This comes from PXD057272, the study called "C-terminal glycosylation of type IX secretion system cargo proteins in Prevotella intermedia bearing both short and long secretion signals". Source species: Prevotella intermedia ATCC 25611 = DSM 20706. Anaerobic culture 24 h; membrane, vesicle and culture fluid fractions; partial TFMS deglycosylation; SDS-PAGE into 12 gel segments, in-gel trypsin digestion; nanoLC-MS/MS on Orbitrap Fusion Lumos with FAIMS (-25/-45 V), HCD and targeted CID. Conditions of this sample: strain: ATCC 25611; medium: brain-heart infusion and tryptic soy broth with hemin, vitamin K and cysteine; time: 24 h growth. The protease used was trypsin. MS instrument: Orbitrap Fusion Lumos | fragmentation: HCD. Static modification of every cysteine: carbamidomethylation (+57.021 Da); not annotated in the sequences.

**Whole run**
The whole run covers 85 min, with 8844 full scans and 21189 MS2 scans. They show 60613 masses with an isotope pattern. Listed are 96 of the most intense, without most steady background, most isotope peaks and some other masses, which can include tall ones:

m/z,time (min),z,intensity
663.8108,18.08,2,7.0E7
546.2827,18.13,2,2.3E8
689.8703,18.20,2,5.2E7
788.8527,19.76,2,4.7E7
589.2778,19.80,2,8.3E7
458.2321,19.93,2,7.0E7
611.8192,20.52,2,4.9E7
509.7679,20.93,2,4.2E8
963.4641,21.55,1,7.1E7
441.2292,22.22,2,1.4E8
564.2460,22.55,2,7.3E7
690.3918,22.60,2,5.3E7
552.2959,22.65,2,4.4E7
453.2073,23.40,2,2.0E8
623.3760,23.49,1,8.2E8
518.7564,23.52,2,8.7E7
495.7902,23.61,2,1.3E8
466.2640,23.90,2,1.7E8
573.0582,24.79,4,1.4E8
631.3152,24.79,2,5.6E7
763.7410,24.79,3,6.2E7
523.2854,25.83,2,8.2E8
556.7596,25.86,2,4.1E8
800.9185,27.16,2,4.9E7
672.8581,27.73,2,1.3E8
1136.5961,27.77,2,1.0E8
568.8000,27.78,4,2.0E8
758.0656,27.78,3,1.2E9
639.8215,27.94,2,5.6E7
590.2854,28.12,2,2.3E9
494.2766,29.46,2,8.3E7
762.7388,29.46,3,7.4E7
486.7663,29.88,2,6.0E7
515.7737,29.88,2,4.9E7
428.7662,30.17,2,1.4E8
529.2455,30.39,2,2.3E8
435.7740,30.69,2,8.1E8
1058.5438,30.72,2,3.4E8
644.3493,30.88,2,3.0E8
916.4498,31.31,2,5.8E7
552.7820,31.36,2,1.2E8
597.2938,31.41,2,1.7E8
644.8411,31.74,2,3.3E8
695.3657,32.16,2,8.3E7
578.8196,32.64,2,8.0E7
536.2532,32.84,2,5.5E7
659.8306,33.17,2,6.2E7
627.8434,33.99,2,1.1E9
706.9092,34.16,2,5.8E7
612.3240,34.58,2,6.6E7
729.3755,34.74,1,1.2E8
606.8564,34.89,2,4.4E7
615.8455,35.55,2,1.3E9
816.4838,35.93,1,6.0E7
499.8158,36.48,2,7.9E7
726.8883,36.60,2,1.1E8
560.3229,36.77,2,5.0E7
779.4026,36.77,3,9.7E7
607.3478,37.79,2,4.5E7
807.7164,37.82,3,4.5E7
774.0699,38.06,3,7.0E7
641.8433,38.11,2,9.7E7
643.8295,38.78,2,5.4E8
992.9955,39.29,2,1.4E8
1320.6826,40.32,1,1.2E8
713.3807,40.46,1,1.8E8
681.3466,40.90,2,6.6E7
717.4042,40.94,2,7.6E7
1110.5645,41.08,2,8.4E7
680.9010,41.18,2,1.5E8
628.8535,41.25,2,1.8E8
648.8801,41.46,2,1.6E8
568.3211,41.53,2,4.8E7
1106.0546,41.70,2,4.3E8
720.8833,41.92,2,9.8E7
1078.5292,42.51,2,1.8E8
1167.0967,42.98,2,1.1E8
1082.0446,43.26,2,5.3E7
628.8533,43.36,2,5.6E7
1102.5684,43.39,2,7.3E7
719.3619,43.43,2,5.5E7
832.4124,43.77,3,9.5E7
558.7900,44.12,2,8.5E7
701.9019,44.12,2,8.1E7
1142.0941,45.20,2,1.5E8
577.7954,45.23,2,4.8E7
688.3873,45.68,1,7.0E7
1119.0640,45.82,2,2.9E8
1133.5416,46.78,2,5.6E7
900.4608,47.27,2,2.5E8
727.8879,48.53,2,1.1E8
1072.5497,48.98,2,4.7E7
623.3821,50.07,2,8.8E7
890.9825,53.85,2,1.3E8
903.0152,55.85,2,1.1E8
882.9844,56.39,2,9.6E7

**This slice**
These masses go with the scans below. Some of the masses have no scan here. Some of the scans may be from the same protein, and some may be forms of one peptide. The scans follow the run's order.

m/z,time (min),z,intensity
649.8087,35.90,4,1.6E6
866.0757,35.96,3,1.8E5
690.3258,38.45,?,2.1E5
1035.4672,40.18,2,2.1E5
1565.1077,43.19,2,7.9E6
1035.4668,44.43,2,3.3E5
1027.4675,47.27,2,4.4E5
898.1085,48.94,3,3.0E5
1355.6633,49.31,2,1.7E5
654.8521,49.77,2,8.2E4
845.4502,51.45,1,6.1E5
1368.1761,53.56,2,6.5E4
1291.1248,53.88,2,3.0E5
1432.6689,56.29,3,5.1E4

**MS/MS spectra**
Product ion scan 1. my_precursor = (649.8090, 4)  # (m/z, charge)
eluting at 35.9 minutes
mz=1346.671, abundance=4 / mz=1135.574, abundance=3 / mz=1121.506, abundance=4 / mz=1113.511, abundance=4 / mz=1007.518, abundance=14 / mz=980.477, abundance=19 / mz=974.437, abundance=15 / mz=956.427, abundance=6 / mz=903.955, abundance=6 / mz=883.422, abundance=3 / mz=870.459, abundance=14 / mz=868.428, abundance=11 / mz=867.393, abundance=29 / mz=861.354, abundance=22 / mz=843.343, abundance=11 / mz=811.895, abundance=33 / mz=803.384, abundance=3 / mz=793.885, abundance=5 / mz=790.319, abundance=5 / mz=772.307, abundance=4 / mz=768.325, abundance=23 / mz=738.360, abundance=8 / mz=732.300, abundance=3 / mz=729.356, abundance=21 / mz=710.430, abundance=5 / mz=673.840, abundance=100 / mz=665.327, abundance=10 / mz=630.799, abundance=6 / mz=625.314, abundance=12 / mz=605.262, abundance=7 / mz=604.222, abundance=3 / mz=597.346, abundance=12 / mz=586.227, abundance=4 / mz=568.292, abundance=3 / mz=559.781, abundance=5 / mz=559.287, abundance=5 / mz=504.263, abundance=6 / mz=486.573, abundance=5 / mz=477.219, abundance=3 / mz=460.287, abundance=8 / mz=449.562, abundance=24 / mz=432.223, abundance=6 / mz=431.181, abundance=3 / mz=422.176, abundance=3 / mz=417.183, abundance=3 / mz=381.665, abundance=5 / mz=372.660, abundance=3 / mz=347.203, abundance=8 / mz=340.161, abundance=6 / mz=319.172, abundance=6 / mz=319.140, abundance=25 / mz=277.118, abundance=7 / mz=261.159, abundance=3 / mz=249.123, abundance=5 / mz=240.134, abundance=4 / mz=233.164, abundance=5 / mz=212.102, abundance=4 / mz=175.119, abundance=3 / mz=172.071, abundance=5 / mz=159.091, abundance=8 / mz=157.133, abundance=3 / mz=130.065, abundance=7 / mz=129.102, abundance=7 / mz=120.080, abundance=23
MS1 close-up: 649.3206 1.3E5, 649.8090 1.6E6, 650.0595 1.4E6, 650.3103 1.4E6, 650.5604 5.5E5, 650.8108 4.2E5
First choice: EKGECWAIFEPNQHCIHITAR
Reliability: firm
Other contenders: none
Fragment matches:
ion	m/z
y11^2	673.84
y13^2	811.90
y11^3	449.56
F immonium	120.08
b7	861.35
y12-H2O^2	729.36
b8	974.44
y8	1007.52
y7	870.46
y10^2	625.31
y5	597.35
b7-H2O	843.34
y11-NH3^2	665.33
W immonium	159.09
y3	347.20
y4	460.29
y12^2	738.36
FE internal	277.12
PNQ internal	340.16
b8-H2O	956.43
y8^2	504.26
y15^2	903.96
y9-NH3^2	559.78
FE-CO internal	249.12
y6	710.43
b6	790.32
IF-CO internal	233.16
y9-H2O^2	559.29
y11	1346.67
b2-H2O	240.13
b9	1121.51
b5-H2O	586.23
PN internal	212.10
b6-H2O	772.31
y1	175.12
y9	1135.57
IF internal	261.16
y13-NH3^2	803.38
b7^2	431.18
PNQH internal	477.22
b7-H2O^2	422.18
y9^2	568.29

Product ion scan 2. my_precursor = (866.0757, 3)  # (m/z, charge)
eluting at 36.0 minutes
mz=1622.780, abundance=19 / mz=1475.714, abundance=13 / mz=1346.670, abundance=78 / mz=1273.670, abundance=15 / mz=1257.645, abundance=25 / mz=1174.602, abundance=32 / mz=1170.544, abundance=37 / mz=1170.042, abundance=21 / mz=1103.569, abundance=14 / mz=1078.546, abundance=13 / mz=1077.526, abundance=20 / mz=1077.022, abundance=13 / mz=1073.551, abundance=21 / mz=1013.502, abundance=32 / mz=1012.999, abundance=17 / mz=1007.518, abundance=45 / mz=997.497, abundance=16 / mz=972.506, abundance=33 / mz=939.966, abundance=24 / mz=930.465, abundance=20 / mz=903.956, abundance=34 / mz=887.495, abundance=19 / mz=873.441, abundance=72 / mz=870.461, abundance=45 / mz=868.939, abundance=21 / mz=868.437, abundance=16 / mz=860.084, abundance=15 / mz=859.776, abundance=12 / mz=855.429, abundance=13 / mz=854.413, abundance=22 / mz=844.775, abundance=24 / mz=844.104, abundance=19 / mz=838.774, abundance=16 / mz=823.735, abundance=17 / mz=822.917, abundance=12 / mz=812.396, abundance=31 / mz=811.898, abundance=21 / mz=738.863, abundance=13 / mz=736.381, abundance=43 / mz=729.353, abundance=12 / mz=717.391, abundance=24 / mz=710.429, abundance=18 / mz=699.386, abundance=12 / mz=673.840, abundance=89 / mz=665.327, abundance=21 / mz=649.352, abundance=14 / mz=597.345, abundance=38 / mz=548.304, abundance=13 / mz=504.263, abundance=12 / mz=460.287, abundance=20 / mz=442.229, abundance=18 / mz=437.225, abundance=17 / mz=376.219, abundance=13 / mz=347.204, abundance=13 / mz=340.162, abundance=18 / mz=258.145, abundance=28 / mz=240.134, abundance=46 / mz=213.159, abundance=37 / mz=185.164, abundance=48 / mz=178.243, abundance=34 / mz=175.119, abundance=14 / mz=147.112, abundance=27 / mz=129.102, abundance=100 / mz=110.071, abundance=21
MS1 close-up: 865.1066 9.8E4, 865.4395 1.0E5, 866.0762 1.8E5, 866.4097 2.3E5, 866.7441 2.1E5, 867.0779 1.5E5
The same neutral mass as scan 1, at another charge and at about the same time. Recurring here: that scan's y6, y7, y8, y8^2, y11, y11^2, y13^2 and y15^2.
First choice: EKGECWAIFEPNQHCIHITAR
Reliability: firm
Other contenders: none
Fragment matches:
ion	m/z
y11^2	673.84
y11	1346.67
b2-H2O	240.13
y8	1007.52
y7	870.46
y5	597.35
y19^2 13C	1170.54
y15^2	903.96
y13^2 13C	812.40
b2	258.15
y14^2 13C	868.94
y19^2	1170.04
y13^2	811.90
H immonium	110.07
y11-NH3^2	665.33
y4	460.29
y13	1622.78
y6	710.43
PNQ internal	340.16
y14^2	868.44
y1	175.12
y12	1475.71
y3	347.20
y12-H2O^2	729.35
y8^2	504.26
Probable co-eluting peptide: VLNDKFGITDGLM(+15.99)TTVHSTTATQK/3 at m/z 865.44, with y1 147.11, b2 213.16, y3 376.22, b4 442.23, y5 548.30, y6 649.35, b6 717.39, y7 736.38, y8 873.44, b8 887.50, y9 972.51, y10 1073.55, b10 1103.57, y11 1174.60, b12 1273.67

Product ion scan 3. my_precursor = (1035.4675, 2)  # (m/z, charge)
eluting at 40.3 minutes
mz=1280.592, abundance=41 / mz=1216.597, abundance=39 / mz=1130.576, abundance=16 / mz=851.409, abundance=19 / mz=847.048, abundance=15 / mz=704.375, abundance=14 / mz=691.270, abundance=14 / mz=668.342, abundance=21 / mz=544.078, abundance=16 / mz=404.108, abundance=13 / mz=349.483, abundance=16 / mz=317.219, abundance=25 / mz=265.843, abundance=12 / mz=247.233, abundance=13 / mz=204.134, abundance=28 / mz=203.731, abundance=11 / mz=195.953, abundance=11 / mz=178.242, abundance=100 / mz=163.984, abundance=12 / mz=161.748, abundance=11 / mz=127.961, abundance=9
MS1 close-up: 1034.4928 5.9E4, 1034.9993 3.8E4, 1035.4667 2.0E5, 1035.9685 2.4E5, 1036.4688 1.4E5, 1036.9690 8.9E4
First choice: TSMNGEAVSNEVM(+15.99)CNILGK
Reliability: good
Other contenders: none
Fragment matches:
ion	m/z
y11	1280.59
y11-CH4SO	1216.60
y2	204.13
y3	317.22
y7	851.41
y6	704.38
b7	691.27

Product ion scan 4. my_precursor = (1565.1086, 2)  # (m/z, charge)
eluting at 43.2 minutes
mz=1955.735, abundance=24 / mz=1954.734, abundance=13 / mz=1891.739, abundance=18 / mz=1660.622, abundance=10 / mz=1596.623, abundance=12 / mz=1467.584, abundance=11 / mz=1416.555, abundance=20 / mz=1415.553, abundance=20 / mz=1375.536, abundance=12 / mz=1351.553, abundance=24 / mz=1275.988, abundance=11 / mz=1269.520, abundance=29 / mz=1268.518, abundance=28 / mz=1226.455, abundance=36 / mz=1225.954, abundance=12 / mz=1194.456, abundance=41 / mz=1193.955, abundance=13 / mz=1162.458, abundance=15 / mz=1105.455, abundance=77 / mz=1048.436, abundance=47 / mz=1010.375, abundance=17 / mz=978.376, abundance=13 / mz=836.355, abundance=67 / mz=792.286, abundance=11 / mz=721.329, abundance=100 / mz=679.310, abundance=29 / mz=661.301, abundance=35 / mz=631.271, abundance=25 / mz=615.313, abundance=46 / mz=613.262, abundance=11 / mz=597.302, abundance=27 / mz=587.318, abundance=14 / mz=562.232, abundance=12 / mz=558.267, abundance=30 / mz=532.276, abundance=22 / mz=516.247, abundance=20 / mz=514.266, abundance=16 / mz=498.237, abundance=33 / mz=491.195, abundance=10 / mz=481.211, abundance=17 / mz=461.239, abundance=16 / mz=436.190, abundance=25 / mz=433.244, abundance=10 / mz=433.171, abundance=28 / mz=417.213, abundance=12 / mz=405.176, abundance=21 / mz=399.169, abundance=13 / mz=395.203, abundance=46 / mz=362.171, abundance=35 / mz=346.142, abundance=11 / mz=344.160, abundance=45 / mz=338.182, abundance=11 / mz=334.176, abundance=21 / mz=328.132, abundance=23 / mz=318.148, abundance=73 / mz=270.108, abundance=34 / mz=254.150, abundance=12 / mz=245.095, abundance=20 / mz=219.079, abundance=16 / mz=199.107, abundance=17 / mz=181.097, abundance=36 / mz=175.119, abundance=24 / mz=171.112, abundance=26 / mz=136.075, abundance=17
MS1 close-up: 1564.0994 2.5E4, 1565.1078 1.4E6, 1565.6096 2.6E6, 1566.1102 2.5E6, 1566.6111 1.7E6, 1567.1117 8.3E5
First choice: not identified

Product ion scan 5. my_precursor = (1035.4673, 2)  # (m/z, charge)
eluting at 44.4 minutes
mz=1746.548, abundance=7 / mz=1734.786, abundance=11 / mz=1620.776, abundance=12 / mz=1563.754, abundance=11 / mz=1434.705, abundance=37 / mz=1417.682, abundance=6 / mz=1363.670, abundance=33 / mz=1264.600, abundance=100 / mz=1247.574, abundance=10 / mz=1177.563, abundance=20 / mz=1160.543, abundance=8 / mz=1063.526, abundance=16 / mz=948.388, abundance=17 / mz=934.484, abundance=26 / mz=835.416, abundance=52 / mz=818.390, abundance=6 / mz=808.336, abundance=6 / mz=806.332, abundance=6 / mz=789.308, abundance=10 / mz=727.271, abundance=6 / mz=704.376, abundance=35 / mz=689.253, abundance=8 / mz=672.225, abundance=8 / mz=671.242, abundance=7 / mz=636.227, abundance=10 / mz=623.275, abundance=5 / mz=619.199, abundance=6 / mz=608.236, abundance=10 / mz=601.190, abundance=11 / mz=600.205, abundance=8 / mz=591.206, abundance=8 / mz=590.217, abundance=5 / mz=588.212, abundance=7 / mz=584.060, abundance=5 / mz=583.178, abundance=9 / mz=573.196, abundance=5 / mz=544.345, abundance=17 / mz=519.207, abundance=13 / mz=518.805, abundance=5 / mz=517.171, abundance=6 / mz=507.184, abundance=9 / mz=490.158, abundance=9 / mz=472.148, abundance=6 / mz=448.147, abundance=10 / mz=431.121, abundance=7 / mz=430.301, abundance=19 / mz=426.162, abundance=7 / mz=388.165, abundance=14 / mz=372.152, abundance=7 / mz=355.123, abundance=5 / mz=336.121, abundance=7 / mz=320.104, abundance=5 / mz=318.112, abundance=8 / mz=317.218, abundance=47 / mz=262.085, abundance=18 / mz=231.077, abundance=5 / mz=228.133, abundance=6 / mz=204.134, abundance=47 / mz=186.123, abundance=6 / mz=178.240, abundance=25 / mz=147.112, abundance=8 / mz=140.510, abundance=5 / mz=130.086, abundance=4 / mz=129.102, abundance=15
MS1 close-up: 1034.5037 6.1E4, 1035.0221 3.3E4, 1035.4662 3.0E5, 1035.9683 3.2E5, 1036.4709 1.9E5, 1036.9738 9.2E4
The same precursor as scan 3, but 4 min later. A modification may sit on another residue here, which would move the fragments between the two sites. Recurring here: scan 3's y2, y3 and y6.
First choice: TSM(+15.99)NGEAVSNEVMCNILGK
Reliability: firm
Other contenders: none
Fragment matches:
ion	m/z
y11	1264.60
y7	835.42
y3	317.22
y2	204.13
y13	1434.71
y6	704.38
y12	1363.67
y8	934.48
y10	1177.56
y4	430.30
M(+15.99)N internal	262.09
y5	544.35
y9	1063.53
y1-H2O	129.10
CNI internal	388.17
MCNI internal	519.21
y15	1620.78
y14	1563.75
M(+15.99)NGE internal	448.15
a6	608.24
b8-NH3	789.31
y11-NH3	1247.57
b6	636.23
b5-NH3	490.16
b5	507.18
y1	147.11
b3-H2O	318.11
y10-NH3	1160.54
b7-H2O	689.25
b3	336.12
NGEA internal	372.15
y7-NH3	818.39
b8	806.33
b6-NH3	619.20
NI internal	228.13
y2-H2O	186.12
y13-NH3	1417.68
y1-NH3	130.09

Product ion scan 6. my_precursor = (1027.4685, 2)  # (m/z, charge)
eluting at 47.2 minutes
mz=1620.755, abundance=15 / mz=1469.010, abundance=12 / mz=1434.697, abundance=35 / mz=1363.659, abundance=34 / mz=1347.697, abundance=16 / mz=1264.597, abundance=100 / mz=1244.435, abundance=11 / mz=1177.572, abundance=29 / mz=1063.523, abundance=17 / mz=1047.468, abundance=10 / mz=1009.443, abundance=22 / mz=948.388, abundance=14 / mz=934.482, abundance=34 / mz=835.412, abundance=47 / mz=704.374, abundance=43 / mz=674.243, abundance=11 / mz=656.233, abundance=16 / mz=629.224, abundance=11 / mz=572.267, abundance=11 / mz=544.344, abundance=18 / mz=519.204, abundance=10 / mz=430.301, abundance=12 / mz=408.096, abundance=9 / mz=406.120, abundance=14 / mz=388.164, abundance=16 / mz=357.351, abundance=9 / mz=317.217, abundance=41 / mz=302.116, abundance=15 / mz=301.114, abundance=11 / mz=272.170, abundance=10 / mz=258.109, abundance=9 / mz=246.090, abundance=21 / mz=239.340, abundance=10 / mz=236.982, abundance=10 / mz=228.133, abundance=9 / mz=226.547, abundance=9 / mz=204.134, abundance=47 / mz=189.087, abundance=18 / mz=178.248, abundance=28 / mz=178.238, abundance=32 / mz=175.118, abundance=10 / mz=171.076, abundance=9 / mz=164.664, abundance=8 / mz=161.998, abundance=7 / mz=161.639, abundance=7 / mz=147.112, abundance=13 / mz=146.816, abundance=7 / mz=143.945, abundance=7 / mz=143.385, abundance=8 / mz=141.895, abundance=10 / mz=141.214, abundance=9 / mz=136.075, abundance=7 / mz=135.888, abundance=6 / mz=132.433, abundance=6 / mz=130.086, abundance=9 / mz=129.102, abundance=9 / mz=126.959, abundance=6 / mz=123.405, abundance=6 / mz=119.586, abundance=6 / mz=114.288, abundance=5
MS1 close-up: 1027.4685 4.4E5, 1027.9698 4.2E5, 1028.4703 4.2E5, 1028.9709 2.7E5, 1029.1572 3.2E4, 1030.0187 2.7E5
Compared with scan 5, this peptide measures about 16.00 Da lighter. Shared peaks include that scan's y7, y8, y9, y10, y11, y12, y13 and y15.
First choice: TSMNGEAVSNEVMCNILGK
Reliability: firm
Other contenders: none
Fragment matches:
ion	m/z
y11	1264.60
y2	204.13
y7	835.41
y6	704.37
y3	317.22
y13	1434.70
y8	934.48
y12	1363.66
y10	1177.57
MN internal	246.09
y5	544.34
b2	189.09
y9	1063.52
CNI internal	388.16
y15	1620.76
b3-H2O	302.12
MCN internal	406.12
y1	147.11
y4	430.30
NGE internal	301.11
b7-NH3	674.24
MCNI internal	519.20
GEA internal	258.11
y1-NH3	130.09
b2-H2O	171.08
y1-H2O	129.10
NI internal	228.13

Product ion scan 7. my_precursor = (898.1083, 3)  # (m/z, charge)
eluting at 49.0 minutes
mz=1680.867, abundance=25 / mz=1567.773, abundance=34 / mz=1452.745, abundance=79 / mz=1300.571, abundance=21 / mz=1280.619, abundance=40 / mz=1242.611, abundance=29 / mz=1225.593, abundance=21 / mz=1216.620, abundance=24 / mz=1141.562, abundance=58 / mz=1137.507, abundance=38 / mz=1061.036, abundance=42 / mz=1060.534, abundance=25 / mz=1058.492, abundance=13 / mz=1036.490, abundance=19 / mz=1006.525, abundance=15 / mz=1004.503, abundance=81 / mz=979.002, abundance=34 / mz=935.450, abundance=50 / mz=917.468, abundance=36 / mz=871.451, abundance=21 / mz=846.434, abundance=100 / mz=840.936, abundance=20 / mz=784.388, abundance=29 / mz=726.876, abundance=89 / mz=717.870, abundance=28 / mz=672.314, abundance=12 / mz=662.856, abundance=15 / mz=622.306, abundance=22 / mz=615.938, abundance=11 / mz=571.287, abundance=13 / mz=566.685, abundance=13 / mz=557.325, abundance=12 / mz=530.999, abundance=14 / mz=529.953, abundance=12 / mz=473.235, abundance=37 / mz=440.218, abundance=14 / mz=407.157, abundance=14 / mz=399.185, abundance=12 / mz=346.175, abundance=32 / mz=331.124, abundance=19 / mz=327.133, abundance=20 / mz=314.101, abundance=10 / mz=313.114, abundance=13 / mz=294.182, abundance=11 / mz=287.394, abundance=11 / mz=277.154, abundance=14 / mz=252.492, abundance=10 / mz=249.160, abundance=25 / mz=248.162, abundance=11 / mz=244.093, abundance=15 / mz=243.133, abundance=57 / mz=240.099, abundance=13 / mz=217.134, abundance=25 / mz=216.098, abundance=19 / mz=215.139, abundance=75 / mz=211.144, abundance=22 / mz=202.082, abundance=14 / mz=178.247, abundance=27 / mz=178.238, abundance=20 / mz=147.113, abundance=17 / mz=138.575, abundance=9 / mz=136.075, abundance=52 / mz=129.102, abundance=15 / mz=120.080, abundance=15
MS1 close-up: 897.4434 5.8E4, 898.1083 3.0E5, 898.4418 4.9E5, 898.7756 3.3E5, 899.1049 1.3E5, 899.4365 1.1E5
First choice: IESNEYYLIDPLTHSAPYLTN(-17.03)GAK
Reliability: fair
Other contenders: none
Fragment matches:
ion	m/z
y8	846.43
y14^2	726.88
y10	1004.50
y14	1452.75
a2	215.14
y11	1141.56
b2	243.13
Y immonium	136.08
y19^2 13C	1061.04
y5	473.24
y9	917.47
y18^2	979.00
y15	1567.77
y12	1242.61
y15^2	784.39
y14-H2O^2	717.87
YL-CO internal	249.16
y16	1680.87
y19^2	1060.53
PL internal	211.14
y22^2	1225.59
y16^2	840.94
YY internal	327.13
NE-CO internal	216.10
ESN internal	331.12
y1	147.11
NE internal	244.09
y1-H2O	129.10
YYL internal	440.22
YL internal	277.15
NEY internal	407.16
SN internal	202.08
ESN-H2O internal	313.11
y11^2	571.29

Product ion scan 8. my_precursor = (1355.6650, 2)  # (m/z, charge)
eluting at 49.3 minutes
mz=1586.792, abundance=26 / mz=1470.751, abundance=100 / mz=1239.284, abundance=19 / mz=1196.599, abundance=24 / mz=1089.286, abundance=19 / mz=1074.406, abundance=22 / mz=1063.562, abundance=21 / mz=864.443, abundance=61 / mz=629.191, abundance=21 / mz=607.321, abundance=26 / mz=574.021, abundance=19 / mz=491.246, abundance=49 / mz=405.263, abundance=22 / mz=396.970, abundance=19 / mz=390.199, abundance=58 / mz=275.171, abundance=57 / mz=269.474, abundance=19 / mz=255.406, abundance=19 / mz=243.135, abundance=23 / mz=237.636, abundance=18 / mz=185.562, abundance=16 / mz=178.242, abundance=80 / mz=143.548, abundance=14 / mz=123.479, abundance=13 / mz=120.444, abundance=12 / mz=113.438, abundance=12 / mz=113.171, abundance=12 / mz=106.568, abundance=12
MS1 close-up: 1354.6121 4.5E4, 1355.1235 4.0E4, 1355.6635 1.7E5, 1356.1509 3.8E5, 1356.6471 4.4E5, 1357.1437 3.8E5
First choice: IESNEYYLIDPLTHSAPYLTN(+0.98)GAK
Reliability: good
Other contenders: none
Fragment matches:
ion	m/z
y14	1470.75
y8	864.44
y4	390.20
y3	275.17
y5	491.25
PLTHSA internal	607.32
b2	243.14

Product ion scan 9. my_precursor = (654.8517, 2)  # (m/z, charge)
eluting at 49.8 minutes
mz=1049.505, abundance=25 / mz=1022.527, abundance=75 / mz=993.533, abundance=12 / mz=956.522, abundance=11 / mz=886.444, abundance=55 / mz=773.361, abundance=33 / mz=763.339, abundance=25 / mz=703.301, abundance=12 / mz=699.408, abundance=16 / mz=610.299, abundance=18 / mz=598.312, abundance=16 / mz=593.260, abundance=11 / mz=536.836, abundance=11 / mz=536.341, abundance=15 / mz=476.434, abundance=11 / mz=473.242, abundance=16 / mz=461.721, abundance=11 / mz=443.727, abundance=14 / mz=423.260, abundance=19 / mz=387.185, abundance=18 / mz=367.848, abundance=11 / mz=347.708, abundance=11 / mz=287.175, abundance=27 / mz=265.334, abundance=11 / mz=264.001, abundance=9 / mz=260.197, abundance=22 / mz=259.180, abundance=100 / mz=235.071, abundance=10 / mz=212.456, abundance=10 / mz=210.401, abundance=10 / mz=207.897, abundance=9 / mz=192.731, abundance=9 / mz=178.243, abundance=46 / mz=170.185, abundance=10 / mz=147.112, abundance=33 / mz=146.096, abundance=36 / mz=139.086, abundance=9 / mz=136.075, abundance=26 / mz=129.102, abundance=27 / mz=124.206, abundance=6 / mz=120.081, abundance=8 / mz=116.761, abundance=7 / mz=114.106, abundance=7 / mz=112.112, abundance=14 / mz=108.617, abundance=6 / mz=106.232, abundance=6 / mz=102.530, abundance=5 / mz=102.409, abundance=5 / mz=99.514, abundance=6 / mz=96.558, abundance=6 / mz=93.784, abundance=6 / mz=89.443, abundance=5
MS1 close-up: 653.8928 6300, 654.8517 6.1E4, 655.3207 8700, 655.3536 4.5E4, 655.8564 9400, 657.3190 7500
First choice: (+26.02)-LFADHYLYIK
Reliability: fair
Other contenders: none
Fragment matches:
ion	m/z
a2	259.18
y8	1022.53
b7	886.44
y1	147.11
b6	773.36
b2	287.18
y1-H2O	129.10
Y immonium	136.08
b8	1049.51
y2	260.20
y3	423.26
b5	610.30
b6^2	387.19
y5	699.41
b4	473.24
y4	536.34
b7^2	443.73
a1	112.11
F immonium	120.08

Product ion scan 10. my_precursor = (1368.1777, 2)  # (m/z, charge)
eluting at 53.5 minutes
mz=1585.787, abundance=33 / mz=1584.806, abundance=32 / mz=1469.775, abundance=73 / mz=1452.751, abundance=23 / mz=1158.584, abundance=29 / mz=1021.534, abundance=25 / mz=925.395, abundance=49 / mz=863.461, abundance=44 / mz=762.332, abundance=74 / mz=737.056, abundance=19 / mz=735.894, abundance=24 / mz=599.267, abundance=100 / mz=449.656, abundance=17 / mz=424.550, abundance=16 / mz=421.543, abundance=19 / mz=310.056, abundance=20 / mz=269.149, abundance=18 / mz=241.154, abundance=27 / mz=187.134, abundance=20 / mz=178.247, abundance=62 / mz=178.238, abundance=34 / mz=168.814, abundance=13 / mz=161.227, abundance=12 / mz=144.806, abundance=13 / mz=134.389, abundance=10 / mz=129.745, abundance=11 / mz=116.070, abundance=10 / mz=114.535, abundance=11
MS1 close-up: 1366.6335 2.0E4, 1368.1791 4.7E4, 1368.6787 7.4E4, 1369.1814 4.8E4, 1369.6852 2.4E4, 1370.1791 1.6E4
First choice: (+26.02)-IESNEYYLIDPLTHSAPYLTNGAK
Reliability: tentative
Other contenders: none
Fragment matches:
ion	m/z
b5	599.27
b6	762.33
y14	1469.78
b7	925.40
y8	863.46
y15	1584.81
y11	1158.58
a2	241.15
y10	1021.53
y14-NH3	1452.75
b2	269.15

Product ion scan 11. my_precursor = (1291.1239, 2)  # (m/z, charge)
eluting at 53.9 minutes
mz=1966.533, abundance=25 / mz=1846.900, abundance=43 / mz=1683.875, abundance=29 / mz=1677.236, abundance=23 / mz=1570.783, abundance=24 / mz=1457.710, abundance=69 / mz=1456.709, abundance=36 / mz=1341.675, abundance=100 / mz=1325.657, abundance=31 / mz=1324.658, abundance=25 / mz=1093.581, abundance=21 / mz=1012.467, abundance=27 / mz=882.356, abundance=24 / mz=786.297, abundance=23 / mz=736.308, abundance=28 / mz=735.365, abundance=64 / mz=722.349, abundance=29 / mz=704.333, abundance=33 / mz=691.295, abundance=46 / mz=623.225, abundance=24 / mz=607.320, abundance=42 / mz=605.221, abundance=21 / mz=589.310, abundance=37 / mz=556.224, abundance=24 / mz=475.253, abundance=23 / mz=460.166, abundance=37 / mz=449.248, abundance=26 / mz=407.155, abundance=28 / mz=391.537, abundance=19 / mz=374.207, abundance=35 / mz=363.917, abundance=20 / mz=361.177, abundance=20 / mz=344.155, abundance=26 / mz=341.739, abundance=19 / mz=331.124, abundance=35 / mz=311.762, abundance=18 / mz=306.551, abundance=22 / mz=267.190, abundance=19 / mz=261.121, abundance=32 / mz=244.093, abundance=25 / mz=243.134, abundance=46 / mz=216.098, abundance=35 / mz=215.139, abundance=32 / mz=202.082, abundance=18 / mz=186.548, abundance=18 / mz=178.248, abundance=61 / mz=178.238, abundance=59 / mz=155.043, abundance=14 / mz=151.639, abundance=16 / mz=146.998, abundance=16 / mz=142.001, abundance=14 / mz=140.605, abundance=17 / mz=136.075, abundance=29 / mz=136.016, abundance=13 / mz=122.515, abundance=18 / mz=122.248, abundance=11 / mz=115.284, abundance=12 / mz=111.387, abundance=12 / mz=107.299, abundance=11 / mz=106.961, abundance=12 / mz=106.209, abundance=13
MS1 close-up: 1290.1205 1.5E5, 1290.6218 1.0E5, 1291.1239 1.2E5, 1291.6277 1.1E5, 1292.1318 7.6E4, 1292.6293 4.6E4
Compared with scan 8, this peptide measures about 129.08 Da lighter. Shared peaks include that scan's b2. Moved by the same mass: that scan's y4 to 261.12 (y3 here), y8 to 735.37 (y7 here), y14 to 1341.68 (y13 here).
First choice: IESNEYYLIDPLTHSAPYLTNGA
Reliability: good
Other contenders: none
Fragment matches:
ion	m/z
y13	1341.68
y7	735.37
b2	243.13
b16	1846.90
PLTHSA internal	607.32
ESNE internal	460.17
y14	1456.71
ESN internal	331.12
PYL internal	374.21
a2	215.14
y3	261.12
y13-NH3 13C	1325.66
Y immonium	136.08
b6	736.31
NEY internal	407.16
b8	1012.47
PLTH internal	449.25
y4-H2O	344.16
y3-NH3	244.09
y13-NH3	1324.66
b7-NH3	882.36
b5-NH3	556.22
y5	475.25

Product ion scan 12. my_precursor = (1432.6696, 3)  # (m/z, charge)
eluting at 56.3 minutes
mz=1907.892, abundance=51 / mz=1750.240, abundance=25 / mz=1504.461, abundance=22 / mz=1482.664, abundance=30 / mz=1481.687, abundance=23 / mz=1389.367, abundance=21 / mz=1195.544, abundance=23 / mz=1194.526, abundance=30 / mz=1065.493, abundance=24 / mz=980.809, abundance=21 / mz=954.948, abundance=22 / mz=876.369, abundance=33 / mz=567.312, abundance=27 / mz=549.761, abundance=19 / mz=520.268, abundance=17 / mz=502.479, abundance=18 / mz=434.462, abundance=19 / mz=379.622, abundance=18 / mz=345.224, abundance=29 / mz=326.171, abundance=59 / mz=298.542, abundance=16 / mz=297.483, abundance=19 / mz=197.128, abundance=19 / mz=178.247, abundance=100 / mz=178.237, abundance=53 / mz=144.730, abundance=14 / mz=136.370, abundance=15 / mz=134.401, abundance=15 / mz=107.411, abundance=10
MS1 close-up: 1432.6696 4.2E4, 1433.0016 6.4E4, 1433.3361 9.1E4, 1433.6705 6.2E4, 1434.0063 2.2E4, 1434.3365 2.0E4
First choice: no confident match

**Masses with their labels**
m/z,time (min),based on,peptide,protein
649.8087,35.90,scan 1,EKGECWAIFEPNQHCIHITAR,Lipoprotein (A0AAD1BIY7)
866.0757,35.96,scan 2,EKGECWAIFEPNQHCIHITAR,Lipoprotein (A0AAD1BIY7)
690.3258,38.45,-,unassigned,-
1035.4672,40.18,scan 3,TSMNGEAVSNEVM(+15.99)CNILGK,Lipoprotein (A0AAD1BIY7)
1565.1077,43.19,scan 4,unassigned,-
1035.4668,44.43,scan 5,TSM(+15.99)NGEAVSNEVMCNILGK,Lipoprotein (A0AAD1BIY7)
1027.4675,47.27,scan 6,TSMNGEAVSNEVMCNILGK,Lipoprotein (A0AAD1BIY7)
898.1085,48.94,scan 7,IESNEYYLIDPLTHSAPYLTN(-17.03)GAK (uncertain),"Lipoprotein (A0AAD1BIY7), if the peptide is right"
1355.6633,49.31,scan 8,IESNEYYLIDPLTHSAPYLTN(+0.98)GAK,Lipoprotein (A0AAD1BIY7)
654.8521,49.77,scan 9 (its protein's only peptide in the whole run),(+26.02)-LFADHYLYIK (uncertain),"Gamma carbonic anhydrase family protein (A0A2A6EEU5), if the peptide is right (rests on one peptide)"
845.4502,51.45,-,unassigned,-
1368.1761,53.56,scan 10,(+26.02)-IESNEYYLIDPLTHSAPYLTNGAK (only a guess),"Lipoprotein (A0AAD1BIY7), if the peptide is right"
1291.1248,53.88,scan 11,IESNEYYLIDPLTHSAPYLTNGA,Lipoprotein (A0AAD1BIY7)
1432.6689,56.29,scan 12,unassigned,-

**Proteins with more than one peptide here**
- Scans 1, 2, 3, 5, 6, 8 and 11: 4 peptides of Lipoprotein (PI172_1736, A0AAD1BIY7). These scans cover residues 92-115, 183-201 and 208-228 of its 230 residues. Scans 7 and 10 may belong here too.